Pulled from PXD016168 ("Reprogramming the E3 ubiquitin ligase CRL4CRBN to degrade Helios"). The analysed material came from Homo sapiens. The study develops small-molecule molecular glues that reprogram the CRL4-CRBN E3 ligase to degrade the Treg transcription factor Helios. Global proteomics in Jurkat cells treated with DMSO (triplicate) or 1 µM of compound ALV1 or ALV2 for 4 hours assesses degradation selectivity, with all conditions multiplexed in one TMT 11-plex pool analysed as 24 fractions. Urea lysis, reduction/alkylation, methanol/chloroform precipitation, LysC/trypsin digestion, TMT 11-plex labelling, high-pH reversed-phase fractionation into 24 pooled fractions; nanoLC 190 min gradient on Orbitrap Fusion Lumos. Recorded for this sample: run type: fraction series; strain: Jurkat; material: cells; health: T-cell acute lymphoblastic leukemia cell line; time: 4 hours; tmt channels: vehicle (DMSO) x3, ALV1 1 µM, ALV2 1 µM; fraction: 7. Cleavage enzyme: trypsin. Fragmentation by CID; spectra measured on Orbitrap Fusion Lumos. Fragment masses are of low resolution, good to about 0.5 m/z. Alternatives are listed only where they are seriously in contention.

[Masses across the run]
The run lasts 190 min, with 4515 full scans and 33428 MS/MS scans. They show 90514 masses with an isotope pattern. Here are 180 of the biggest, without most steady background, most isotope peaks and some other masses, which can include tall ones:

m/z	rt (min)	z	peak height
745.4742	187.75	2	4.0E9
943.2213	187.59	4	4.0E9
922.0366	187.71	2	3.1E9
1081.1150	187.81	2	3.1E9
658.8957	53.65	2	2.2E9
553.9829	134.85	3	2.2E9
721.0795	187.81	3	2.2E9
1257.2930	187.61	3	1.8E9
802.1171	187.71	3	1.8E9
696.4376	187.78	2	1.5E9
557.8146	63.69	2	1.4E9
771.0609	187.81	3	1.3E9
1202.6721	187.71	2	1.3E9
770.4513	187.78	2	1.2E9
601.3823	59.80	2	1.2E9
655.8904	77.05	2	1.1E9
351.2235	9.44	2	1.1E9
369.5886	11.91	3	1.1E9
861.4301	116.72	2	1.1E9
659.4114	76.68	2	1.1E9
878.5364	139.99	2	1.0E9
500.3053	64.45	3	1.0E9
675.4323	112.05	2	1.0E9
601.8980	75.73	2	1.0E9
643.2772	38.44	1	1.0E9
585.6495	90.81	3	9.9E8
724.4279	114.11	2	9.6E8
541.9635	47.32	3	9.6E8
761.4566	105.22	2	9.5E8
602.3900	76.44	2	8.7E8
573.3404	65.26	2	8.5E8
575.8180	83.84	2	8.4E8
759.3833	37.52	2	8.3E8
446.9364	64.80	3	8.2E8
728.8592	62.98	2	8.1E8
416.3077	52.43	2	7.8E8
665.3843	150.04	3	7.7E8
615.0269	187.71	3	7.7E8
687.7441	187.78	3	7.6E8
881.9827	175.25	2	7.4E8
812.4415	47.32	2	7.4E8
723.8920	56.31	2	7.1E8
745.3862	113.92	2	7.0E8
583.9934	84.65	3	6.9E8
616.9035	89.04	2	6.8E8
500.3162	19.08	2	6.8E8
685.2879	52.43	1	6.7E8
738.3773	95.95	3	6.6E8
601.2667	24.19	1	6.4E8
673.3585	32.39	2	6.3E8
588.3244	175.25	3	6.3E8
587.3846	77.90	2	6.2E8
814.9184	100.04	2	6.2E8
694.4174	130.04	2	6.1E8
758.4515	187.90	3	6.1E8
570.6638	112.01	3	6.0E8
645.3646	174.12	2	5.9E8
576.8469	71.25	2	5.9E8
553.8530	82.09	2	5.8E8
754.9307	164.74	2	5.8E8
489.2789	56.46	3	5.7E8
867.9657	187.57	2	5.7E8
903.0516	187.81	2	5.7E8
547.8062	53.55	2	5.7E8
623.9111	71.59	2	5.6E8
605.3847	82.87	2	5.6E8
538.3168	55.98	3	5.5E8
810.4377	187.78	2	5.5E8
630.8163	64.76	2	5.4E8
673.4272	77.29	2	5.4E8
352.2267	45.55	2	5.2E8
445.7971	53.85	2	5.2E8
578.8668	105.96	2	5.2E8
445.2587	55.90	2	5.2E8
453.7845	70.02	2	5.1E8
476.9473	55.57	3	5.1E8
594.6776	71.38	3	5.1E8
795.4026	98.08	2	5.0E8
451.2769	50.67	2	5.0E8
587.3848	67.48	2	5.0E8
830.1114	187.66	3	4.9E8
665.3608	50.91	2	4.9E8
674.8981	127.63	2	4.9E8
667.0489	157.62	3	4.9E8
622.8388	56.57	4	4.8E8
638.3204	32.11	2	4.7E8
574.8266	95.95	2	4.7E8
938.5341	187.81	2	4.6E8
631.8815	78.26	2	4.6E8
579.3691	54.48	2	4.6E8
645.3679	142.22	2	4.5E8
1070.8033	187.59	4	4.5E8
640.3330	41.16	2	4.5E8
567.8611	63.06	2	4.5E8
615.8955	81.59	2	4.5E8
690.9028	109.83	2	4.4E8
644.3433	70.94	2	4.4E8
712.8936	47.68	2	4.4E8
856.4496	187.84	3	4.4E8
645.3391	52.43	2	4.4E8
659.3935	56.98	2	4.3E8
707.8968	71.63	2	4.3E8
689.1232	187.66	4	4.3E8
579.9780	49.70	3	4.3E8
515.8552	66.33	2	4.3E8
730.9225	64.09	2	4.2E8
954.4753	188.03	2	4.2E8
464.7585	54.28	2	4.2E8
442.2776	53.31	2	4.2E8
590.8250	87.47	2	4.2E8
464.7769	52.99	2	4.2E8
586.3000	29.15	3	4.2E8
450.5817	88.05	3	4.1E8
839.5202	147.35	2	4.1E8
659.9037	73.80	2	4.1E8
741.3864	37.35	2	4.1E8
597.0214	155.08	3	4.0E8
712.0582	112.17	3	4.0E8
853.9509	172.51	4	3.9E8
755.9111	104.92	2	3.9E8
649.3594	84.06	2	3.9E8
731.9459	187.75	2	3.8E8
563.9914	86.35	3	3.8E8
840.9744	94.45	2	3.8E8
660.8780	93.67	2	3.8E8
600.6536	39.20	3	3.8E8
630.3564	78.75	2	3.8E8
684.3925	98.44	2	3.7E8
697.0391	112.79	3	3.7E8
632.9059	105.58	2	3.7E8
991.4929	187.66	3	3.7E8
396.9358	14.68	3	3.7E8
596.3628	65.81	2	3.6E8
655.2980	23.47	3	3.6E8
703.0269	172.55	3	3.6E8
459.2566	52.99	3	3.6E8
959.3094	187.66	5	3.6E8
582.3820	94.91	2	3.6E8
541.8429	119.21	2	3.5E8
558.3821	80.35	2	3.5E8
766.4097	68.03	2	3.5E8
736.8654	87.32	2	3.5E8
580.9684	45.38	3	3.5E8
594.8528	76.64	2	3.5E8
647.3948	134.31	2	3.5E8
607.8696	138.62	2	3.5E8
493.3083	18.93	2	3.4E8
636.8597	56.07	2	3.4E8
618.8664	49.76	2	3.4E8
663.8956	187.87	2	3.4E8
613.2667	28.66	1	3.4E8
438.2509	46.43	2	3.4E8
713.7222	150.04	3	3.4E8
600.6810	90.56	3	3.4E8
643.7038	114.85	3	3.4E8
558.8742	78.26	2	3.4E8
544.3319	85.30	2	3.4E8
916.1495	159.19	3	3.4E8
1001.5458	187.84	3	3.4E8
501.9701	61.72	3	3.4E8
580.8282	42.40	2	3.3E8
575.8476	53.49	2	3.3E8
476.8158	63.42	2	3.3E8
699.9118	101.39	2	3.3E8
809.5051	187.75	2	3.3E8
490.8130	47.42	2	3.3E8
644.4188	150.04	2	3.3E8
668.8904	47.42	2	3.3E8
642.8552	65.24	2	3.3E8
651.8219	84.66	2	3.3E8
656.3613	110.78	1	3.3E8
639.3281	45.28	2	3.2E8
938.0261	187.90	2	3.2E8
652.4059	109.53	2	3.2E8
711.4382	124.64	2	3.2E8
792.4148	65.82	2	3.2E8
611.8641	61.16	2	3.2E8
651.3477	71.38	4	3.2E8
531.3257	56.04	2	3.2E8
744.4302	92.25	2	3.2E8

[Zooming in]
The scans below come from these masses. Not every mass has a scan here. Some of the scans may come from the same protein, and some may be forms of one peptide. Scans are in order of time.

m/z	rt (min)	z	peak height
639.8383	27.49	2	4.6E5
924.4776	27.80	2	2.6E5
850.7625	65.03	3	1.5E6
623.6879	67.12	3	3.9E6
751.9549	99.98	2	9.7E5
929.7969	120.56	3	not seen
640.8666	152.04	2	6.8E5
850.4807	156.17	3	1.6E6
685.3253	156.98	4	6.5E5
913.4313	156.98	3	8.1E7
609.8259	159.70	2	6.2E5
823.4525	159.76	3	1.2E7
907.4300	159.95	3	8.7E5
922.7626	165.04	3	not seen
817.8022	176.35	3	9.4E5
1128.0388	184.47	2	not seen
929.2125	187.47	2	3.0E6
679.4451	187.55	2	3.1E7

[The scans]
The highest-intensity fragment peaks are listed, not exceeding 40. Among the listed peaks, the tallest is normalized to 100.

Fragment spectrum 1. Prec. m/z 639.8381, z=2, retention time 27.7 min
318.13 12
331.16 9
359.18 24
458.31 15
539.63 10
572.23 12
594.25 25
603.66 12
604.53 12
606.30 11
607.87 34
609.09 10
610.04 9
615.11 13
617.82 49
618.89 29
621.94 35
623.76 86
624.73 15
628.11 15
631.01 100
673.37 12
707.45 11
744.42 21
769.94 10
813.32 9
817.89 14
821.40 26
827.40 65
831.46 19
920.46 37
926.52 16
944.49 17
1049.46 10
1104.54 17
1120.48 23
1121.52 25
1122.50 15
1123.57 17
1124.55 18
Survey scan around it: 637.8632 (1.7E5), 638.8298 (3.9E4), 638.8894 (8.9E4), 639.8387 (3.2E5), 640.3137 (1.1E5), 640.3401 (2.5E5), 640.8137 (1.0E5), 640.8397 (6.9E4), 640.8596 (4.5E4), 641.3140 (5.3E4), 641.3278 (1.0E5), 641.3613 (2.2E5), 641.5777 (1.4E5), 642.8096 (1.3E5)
Fragment ions:
- 318.13: y2-NH3
- 331.16: a1
- 359.18: b1
- 458.31: b2
- 572.23: b3
- 606.30: y5
- 631.01: parent-H2O++
- 673.37: b4
- 707.45: y6
- 744.42: b5
- 821.40: y7
- 831.46: b6
- 920.46: y8
- 926.52: b7-H2O
- 944.49: b7
- 1104.54: b8
Proposed peptide: (+229.16)-EVNTASLC(+57.02)R
Confidence in the match: firm
From: Mediator of RNA polymerase II transcription subunit 30 (MED30, Q96HR3)

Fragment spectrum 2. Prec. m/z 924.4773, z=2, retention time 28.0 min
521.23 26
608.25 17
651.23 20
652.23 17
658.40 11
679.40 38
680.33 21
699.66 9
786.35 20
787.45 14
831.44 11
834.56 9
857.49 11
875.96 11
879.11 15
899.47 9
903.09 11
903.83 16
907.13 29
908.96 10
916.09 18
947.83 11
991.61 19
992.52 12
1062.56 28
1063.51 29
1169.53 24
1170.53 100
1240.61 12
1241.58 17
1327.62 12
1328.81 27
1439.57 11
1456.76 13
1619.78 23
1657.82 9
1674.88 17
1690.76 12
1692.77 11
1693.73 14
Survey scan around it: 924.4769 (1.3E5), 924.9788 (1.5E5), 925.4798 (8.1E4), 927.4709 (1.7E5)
Fragment ions:
- 521.23: b2
- 608.25: b3
- 651.23: a4
- 679.40: b4
- 680.33: b4 13C
- 786.35: y7
- 857.49: y8
- 1062.56: b8
- 1169.53: y11
- 1240.61: y12
- 1327.62: y13
Proposed peptide: (+229.16)-YQSAPSQAPGNTIER
Confidence in the match: good
From: Spermatogenesis-associated serine-rich protein 2 (SPATS2, Q86XZ4)

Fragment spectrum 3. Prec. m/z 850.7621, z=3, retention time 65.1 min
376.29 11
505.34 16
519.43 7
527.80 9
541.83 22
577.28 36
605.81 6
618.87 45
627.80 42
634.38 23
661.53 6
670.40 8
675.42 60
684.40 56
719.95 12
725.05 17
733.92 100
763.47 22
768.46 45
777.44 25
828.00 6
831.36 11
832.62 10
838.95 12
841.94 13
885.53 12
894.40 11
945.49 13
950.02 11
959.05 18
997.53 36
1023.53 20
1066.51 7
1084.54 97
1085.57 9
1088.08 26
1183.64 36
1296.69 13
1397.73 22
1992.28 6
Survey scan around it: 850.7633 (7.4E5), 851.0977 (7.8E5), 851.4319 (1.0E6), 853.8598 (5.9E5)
Fragment ions:
- 376.29: y1
- 505.34: y2
- 541.83: b7++
- 577.28: b8++
- 618.87: b9-H2O++
- 627.80: b9++
- 634.38: y3
- 675.42: b10-H2O++
- 684.40: b10++ or b4-H2O
- 725.05: b11-H2O++
- 733.92: b11++
- 763.47: y4
- 768.46: b12-H2O++
- 777.44: b12++
- 831.36: b5
- 841.94: b13-H2O++
- 885.53: b14-H2O++
- 894.40: b14++
- 945.49: b6
- 950.02: b15-H2O++
- 959.05: b15++
- 997.53: y6
- 1023.53: b16++
- 1066.51: y7-H2O
- 1084.54: y7
- 1085.57: y7 13C
- 1088.08: b17++
- 1183.64: y8
- 1296.69: y9
- 1397.73: y10
Proposed peptide: (+229.16)-SQEQENHATLVSFSEEEK(+229.16)
Confidence in the match: firm
From: Protein SHQ1 homolog (SHQ1, Q6PI26)

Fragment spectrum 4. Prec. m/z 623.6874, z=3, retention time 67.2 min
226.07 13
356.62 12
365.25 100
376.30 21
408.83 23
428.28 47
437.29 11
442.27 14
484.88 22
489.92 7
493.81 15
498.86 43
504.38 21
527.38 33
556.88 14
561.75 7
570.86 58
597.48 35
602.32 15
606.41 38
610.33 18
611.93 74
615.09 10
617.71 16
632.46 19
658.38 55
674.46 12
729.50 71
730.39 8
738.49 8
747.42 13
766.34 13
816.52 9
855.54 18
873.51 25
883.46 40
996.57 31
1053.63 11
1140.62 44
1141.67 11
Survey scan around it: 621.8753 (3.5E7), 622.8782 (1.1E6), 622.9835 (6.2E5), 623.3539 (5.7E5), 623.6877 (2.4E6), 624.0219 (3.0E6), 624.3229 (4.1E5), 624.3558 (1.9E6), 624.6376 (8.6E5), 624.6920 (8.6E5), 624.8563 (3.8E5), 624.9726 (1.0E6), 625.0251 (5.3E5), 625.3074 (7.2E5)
Fragment ions:
- 365.25: y4++
- 376.30: y1
- 408.83: y5++
- 428.28: y6-H2O++
- 437.29: y6++
- 442.27: b6++
- 484.88: y7-H2O++
- 489.92: b7-H2O++
- 493.81: y7++
- 498.86: b7++
- 504.38: y2
- 527.38: b8++
- 561.75: b9-H2O++
- 570.86: b9++
- 597.48: y9-H2O++
- 606.41: y9++
- 610.33: b10-H2O++
- 617.71: parent-H2O+++
- 632.46: y3
- 658.38: b4
- 674.46: b11-H2O++
- 729.50: y4
- 730.39: y4 13C
- 738.49: b12-H2O++
- 747.42: b12++
- 816.52: y5
- 855.54: y6-H2O or a6
- 873.51: y6
- 883.46: b6
- 996.57: b7
- 1053.63: b8
- 1140.62: b9
- 1141.67: b9 13C
Proposed peptide: (+229.16)-GELEPQLGSPQQK(+229.16)
Confidence in the match: firm
From: von Willebrand factor A domain-containing protein 8 (VWA8, A3KMH1)

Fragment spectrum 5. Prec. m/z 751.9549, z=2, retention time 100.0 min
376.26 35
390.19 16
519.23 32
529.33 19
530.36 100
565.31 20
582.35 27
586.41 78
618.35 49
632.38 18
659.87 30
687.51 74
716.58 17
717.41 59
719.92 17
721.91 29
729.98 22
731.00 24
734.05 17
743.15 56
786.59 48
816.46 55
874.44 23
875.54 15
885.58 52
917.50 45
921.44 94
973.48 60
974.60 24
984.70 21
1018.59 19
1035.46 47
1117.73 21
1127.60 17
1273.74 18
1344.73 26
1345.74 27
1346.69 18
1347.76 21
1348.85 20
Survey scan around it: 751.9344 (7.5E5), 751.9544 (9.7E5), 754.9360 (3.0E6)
Fragment ions:
- 376.26: y1
- 390.19: b1
- 519.23: b2
- 586.41: y3
- 618.35: b3
- 687.51: y4
- 717.41: b4
- 743.15: parent-H2O++
- 786.59: y5
- 816.46: b5
- 885.58: y6
- 917.50: b6
- 984.70: y7
- 1127.60: b8
Proposed peptide: (+229.16)-C(+57.02)EVVVTPLK(+229.16)
Confidence in the match: firm
From: Natural cytotoxicity triggering receptor 3 ligand 1 (NCR3LG1, Q68D85)

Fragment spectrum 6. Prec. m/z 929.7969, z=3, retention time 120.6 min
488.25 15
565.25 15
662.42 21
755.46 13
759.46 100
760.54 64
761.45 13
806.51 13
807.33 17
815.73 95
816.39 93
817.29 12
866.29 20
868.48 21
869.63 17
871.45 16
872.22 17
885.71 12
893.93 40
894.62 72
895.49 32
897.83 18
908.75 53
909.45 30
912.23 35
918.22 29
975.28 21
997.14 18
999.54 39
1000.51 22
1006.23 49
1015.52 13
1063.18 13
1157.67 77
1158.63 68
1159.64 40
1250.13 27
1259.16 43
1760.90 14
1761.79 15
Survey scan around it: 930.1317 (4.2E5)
Fragment ions: no assignments
Proposed peptide: none found

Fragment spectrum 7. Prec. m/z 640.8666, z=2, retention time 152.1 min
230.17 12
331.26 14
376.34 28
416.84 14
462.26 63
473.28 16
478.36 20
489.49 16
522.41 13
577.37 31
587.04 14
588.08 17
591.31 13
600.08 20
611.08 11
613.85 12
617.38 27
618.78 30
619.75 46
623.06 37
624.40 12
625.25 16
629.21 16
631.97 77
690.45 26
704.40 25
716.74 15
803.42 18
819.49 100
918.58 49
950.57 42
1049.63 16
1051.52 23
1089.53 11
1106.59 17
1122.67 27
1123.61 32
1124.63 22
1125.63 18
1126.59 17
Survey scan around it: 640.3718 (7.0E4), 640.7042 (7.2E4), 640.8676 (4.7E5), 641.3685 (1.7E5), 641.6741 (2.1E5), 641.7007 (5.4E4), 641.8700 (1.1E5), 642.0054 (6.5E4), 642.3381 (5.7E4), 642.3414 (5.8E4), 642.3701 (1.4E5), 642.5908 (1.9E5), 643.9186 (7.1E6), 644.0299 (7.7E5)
Fragment ions:
- 331.26: b1
- 462.26: y4
- 478.36: b2
- 577.37: b3
- 591.31: y5
- 631.97: parent-H2O++
- 690.45: b4
- 704.40: y6
- 803.42: y7
- 819.49: b5
- 918.58: b6
- 950.57: y8
- 1049.63: b7
- 1106.59: b8
Proposed peptide: (+229.16)-TFVLEVMGR
Confidence in the match: firm
From: ATP-dependent 6-phosphofructokinase, platelet type (PFKP, Q01813) (or a close relative)

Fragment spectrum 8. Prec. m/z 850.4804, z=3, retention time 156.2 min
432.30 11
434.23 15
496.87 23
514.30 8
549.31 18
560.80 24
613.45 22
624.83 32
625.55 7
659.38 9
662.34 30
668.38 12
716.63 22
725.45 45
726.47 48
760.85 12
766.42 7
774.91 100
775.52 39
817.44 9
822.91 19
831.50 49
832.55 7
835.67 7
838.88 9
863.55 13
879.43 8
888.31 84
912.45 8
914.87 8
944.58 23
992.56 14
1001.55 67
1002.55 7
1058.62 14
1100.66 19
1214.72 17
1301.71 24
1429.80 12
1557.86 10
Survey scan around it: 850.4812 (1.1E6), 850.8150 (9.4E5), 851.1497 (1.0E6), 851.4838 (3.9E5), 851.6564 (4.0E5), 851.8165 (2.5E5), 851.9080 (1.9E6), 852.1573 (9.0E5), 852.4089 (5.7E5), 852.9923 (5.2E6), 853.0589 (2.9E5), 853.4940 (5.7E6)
Fragment ions:
- 432.30: b6++
- 434.23: y4
- 496.87: b7++
- 514.30: b3
- 549.31: y5
- 560.80: b8++
- 613.45: b4
- 624.83: b9++
- 659.38: b10-H2O++
- 662.34: y6
- 668.38: b10++
- 716.63: b11-H2O++
- 725.45: b11++
- 726.47: b5
- 774.91: b12++
- 775.52: y7
- 822.91: b13-NH3++ or b13-H2O++
- 831.50: b13++
- 863.55: b6
- 888.31: b14++ or y8
- 912.45: y16++
- 944.58: b15++
- 992.56: b7
- 1001.55: y9
- 1002.55: y9 13C
- 1058.62: b17++
- 1100.66: y10
- 1214.72: y11
- 1301.71: y12
- 1429.80: y13
- 1557.86: y14
Proposed peptide: (+229.16)-GQVVLHEQQSNVILLLDTTGR
Confidence in the match: firm
From: von Willebrand factor A domain-containing protein 8 (VWA8, A3KMH1)

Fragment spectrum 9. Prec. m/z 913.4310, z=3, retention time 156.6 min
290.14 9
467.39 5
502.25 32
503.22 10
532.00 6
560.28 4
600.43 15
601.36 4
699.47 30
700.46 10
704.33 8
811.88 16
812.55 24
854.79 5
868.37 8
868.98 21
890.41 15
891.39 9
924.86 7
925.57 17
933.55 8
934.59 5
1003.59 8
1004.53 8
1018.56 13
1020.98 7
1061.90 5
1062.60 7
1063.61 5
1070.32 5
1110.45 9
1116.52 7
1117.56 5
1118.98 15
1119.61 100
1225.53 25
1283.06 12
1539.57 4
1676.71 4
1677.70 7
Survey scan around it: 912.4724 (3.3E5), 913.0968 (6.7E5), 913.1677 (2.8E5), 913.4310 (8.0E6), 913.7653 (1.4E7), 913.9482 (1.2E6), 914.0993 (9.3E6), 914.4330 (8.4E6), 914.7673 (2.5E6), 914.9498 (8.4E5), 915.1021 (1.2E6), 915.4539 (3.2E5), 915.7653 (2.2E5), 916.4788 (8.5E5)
Fragment ions:
- 290.14: y2
- 467.39: b6++
- 502.25: y4
- 503.22: y4 13C
- 532.00: b7++
- 560.28: b8++
- 600.43: b3
- 601.36: b3 13C
- 699.47: b4
- 700.46: b4 13C
- 704.33: y6
- 811.88: b12++
- 868.37: b13++
- 890.41: y7
- 891.39: y7 13C
- 924.86: b14++
- 933.55: b6
- 934.59: b6 13C
- 1003.59: y8
- 1062.60: b7
- 1063.61: b7 13C
- 1070.32: y18++
- 1110.45: b17-H2O++ or b17-NH3++
- 1116.52: y9
- 1117.56: y9 13C
- 1118.98: b17++
- 1119.61: b8
- 1225.53: b19++
- 1283.06: b20++
- 1676.71: y14
Proposed peptide: (+229.16)-LQEVPHEGPMC(+57.02)DLLWSDPDDR
Confidence in the match: firm
From: Serine/threonine-protein phosphatase 2A catalytic subunit alpha isoform (PPP2CA, P67775) (or a close relative)

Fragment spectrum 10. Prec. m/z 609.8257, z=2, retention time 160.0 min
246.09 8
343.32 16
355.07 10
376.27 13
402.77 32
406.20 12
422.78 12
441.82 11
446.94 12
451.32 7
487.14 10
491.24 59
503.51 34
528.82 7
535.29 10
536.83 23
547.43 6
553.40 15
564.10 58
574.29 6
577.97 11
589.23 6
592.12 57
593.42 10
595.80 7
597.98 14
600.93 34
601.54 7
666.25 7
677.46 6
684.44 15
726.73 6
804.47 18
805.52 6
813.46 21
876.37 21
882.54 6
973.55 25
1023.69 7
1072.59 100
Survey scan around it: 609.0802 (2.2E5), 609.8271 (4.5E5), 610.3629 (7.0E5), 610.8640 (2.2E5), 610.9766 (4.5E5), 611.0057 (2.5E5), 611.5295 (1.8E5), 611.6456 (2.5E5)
Fragment ions:
- 246.09: y2
- 343.32: b1
- 406.20: y3
- 535.29: y4
- 553.40: b3
- 600.93: parent-H2O++
- 666.25: y5
- 684.44: b4
- 813.46: b5
- 876.37: y7
- 973.55: b6
- 1072.59: b7
Proposed peptide: (+229.16)-LPLMEC(+57.02)VQ
Confidence in the match: firm
From: ATP-dependent 6-phosphofructokinase, platelet type (PFKP, Q01813) (or a close relative)

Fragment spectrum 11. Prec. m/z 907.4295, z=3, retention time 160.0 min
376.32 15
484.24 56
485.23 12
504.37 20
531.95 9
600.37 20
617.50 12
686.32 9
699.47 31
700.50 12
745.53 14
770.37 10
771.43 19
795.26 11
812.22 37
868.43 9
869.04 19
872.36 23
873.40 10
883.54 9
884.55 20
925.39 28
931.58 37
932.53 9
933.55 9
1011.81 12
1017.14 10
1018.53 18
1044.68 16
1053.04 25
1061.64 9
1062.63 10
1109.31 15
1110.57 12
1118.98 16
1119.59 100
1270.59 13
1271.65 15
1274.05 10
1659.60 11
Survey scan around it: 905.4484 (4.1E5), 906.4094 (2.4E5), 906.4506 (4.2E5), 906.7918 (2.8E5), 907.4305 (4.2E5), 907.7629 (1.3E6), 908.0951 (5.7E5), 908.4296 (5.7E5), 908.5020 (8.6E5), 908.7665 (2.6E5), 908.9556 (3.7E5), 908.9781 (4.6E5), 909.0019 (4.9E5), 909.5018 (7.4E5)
Fragment ions:
- 484.24: y4
- 485.23: y4 13C
- 531.95: b7++
- 600.37: b3
- 686.32: y6
- 699.47: b4
- 700.50: b4 13C
- 745.53: b11-H2O++
- 812.22: b12++
- 868.43: b13++
- 872.36: y7
- 873.40: y7 13C
- 925.39: b14++
- 933.55: b6
- 1011.81: y17++
- 1061.64: b16++
- 1062.63: b7
- 1118.98: b17++
- 1119.59: b8
- 1274.05: b20++
Proposed peptide: (+229.16)-LQEVPHEGPMC(+57.02)DLLWSDPDD(-18.01)R
Confidence in the match: tentative
Other contenders: (+229.16)-LQEVPHEGPMC(+57.02)DLLWSDPD(-18.01)DR (tentative)
The doubt is over which residue is modified.
From: Serine/threonine-protein phosphatase 2A catalytic subunit alpha isoform (PPP2CA, P67775) (or a close relative)

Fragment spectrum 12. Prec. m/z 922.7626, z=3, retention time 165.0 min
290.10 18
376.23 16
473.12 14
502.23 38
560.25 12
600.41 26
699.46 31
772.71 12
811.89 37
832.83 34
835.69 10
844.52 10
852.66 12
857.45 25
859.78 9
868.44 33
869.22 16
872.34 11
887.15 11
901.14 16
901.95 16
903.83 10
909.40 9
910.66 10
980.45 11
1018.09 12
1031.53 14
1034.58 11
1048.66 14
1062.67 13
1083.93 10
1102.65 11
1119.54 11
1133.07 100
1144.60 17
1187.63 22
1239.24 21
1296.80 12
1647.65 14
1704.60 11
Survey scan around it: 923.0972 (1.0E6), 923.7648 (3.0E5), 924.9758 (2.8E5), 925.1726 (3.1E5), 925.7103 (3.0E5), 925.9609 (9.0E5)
Compared with scan 9, this peptide measures about 27.99 Da heavier. The peaks in common include scan 9's b4, b7, b8, b8++, b12++, b13++, y2 and y4. Moved by the same mass, divided by the ion's charge: scan 9's b17++ to 1133.07, b19++ to 1239.24, b20++ to 1296.80, y8 to 1031.53, y9 to 1144.60.
Fragment ions:
- 290.10: y2
- 502.23: y4
- 560.25: b8++
- 600.41: b3
- 699.46: b4
- 811.89: b12++
- 868.44: b13++
- 1018.09: b15++
- 1031.53: y8
- 1034.58: y17++ or a7
- 1062.67: b7
- 1083.93: y18++
- 1102.65: b8-NH3
- 1119.54: b8
- 1133.07: b17++
- 1144.60: y9
- 1239.24: b19++
- 1296.80: b20++
- 1647.65: y13
- 1704.60: y14
Proposed peptide: (+229.16)-LQEVPHEGPMC(+57.02)DLLWS(+27.99)DPDDR
Confidence in the match: good
From: Serine/threonine-protein phosphatase 2A catalytic subunit alpha isoform (PPP2CA, P67775) (or a close relative)

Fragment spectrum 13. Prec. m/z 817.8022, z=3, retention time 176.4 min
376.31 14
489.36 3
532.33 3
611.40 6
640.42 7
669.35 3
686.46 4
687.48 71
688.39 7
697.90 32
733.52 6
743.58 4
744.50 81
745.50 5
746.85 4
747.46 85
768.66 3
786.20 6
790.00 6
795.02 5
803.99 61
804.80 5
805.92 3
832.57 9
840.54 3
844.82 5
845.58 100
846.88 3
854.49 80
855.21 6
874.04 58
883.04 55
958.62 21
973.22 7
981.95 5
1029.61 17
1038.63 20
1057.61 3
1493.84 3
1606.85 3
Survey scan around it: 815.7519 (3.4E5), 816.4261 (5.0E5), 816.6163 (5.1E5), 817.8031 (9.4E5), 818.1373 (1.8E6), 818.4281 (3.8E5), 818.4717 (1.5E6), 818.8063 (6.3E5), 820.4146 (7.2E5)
Fragment ions:
- 376.31: y1
- 489.36: y2
- 532.33: b7++
- 611.40: b3
- 640.42: b9++
- 687.48: y4
- 688.39: y4 13C
- 697.90: b10++
- 744.50: y5
- 745.50: y5 13C
- 747.46: b11++
- 795.02: b12-H2O++
- 803.99: b12++
- 845.58: y6
- 854.49: b13++
- 874.04: b14-H2O++
- 883.04: b14++
- 958.62: y7
- 973.22: b16-H2O++
- 981.95: b16++
- 1057.61: y8
- 1493.84: b11
- 1606.85: b12
Proposed peptide: (+229.16)-FPHPIEISEDVITGPTIK(+229.16)
Confidence in the match: firm
From: Natural cytotoxicity triggering receptor 3 ligand 1 (NCR3LG1, Q68D85)

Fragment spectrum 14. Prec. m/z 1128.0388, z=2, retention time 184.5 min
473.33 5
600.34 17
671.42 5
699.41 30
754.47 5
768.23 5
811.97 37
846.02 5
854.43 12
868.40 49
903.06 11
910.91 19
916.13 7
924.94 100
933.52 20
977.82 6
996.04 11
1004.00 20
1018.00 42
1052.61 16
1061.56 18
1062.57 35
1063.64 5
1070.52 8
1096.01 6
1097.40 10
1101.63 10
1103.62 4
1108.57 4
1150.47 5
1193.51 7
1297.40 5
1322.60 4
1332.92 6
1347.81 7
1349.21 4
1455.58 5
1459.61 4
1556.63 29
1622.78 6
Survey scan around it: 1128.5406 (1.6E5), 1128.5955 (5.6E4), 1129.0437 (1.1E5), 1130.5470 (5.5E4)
Relative to scan 9, the neutral mass is about 483.21 Da lighter. Recurring here: that scan's b3, b4, b6, b7, b12++, b13++ and b14++. Shifted by that mass: that scan's y14 to 1193.51 (y10 here).
Fragment ions:
- 600.34: b3
- 671.42: a4
- 699.41: b4
- 754.47: b11++
- 811.97: b12++
- 868.40: b13++
- 924.94: b14++
- 933.52: b6
- 1018.00: b15++
- 1052.61: b16-H2O++
- 1061.56: b16++
- 1062.57: b7
- 1063.64: b7 13C
- 1101.63: b8-H2O
- 1193.51: y10
- 1322.60: y11
- 1347.81: b10
- 1459.61: y12
- 1556.63: y13
- 1622.78: b12
Proposed peptide: (+229.16)-LQEVPHEGPMC(+57.02)DLLWSD
Confidence in the match: firm
From: Serine/threonine-protein phosphatase 2A catalytic subunit alpha isoform (PPP2CA, P67775) (or a close relative)

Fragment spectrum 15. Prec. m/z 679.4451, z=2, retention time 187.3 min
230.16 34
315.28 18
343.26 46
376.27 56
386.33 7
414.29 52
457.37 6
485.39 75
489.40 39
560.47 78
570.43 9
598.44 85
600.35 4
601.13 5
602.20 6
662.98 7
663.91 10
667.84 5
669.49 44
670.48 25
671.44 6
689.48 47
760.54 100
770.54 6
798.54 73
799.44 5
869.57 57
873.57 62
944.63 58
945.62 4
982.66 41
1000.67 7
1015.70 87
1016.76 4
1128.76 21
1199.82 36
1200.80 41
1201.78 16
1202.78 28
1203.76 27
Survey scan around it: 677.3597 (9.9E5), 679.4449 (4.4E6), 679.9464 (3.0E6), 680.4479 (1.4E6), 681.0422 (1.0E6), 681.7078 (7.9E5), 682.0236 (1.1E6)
Fragment ions:
- 315.28: a1
- 343.26: b1
- 376.27: y1
- 386.33: a2
- 414.29: b2
- 457.37: a3
- 485.39: b3
- 489.40: y2
- 560.47: y3
- 570.43: a4
- 598.44: b4
- 669.49: b5
- 689.48: y4
- 760.54: y5
- 770.54: a6
- 798.54: b6
- 799.44: b6 13C
- 869.57: b7
- 873.57: y6
- 944.63: y7
- 945.62: y7 13C
- 982.66: b8
- 1015.70: y8
- 1016.76: y8 13C
Proposed peptide: (+229.16)-LAALAEALK(+229.16)
Confidence in the match: firm
From: Protein SHQ1 homolog (SHQ1, Q6PI26)

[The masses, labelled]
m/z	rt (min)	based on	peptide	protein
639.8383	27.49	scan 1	(+229.16)-EVNTASLC(+57.02)R	MED30
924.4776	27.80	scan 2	(+229.16)-YQSAPSQAPGNTIER	SPATS2
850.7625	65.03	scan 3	(+229.16)-SQEQENHATLVSFSEEEK(+229.16)	SHQ1
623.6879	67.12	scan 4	(+229.16)-GELEPQLGSPQQK(+229.16)	VWA8
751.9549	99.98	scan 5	(+229.16)-C(+57.02)EVVVTPLK(+229.16)	NCR3LG1
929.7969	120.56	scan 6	no label	-
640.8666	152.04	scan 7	(+229.16)-TFVLEVMGR	PFKP (or a close relative)
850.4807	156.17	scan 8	(+229.16)-GQVVLHEQQSNVILLLDTTGR	VWA8
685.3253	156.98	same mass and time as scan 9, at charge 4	(+229.16)-LQEVPHEGPMC(+57.02)DLLWSDPDDR	PPP2CA (or a close relative)
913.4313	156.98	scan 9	(+229.16)-LQEVPHEGPMC(+57.02)DLLWSDPDDR	PPP2CA (or a close relative)
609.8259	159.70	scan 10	(+229.16)-LPLMEC(+57.02)VQ	PFKP (or a close relative)
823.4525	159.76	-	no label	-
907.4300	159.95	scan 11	(+229.16)-LQEVPHEGPMC(+57.02)DLLWSDPDD(-18.01)R (site uncertain)	PPP2CA (or a close relative)
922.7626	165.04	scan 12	(+229.16)-LQEVPHEGPMC(+57.02)DLLWS(+27.99)DPDDR	PPP2CA (or a close relative)
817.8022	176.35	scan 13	(+229.16)-FPHPIEISEDVITGPTIK(+229.16)	NCR3LG1
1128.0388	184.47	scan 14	(+229.16)-LQEVPHEGPMC(+57.02)DLLWSD	PPP2CA (or a close relative)
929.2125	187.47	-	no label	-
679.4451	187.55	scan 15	(+229.16)-LAALAEALK(+229.16)	SHQ1

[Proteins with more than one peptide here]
- Scans 3 and 15: 2 peptides of Protein SHQ1 homolog (SHQ1, Q6PI26). These scans cover residues 233-250 and 398-406 of its 577 residues.
- Scans 4 and 8: 2 peptides of von Willebrand factor A domain-containing protein 8 (VWA8, A3KMH1). These scans cover residues 1180-1200 and 1699-1711 of its 1905 residues.
- Scans 5 and 13: 2 peptides of Natural cytotoxicity triggering receptor 3 ligand 1 (NCR3LG1, Q68D85). These scans cover residues 122-130 and 184-201 of its 454 residues.
- Scans 7 and 10: 2 peptides of ATP-dependent 6-phosphofructokinase, platelet type (PFKP, Q01813). These scans cover residues 211-219 and 355-362 of its 784 residues. Each could also come from a close relative.
- Scans 9, 11, 12 and 14: 2 peptides of Serine/threonine-protein phosphatase 2A catalytic subunit alpha isoform (PPP2CA, P67775). These scans cover residues 186-206 of its 309 residues. Each could also come from a close relative.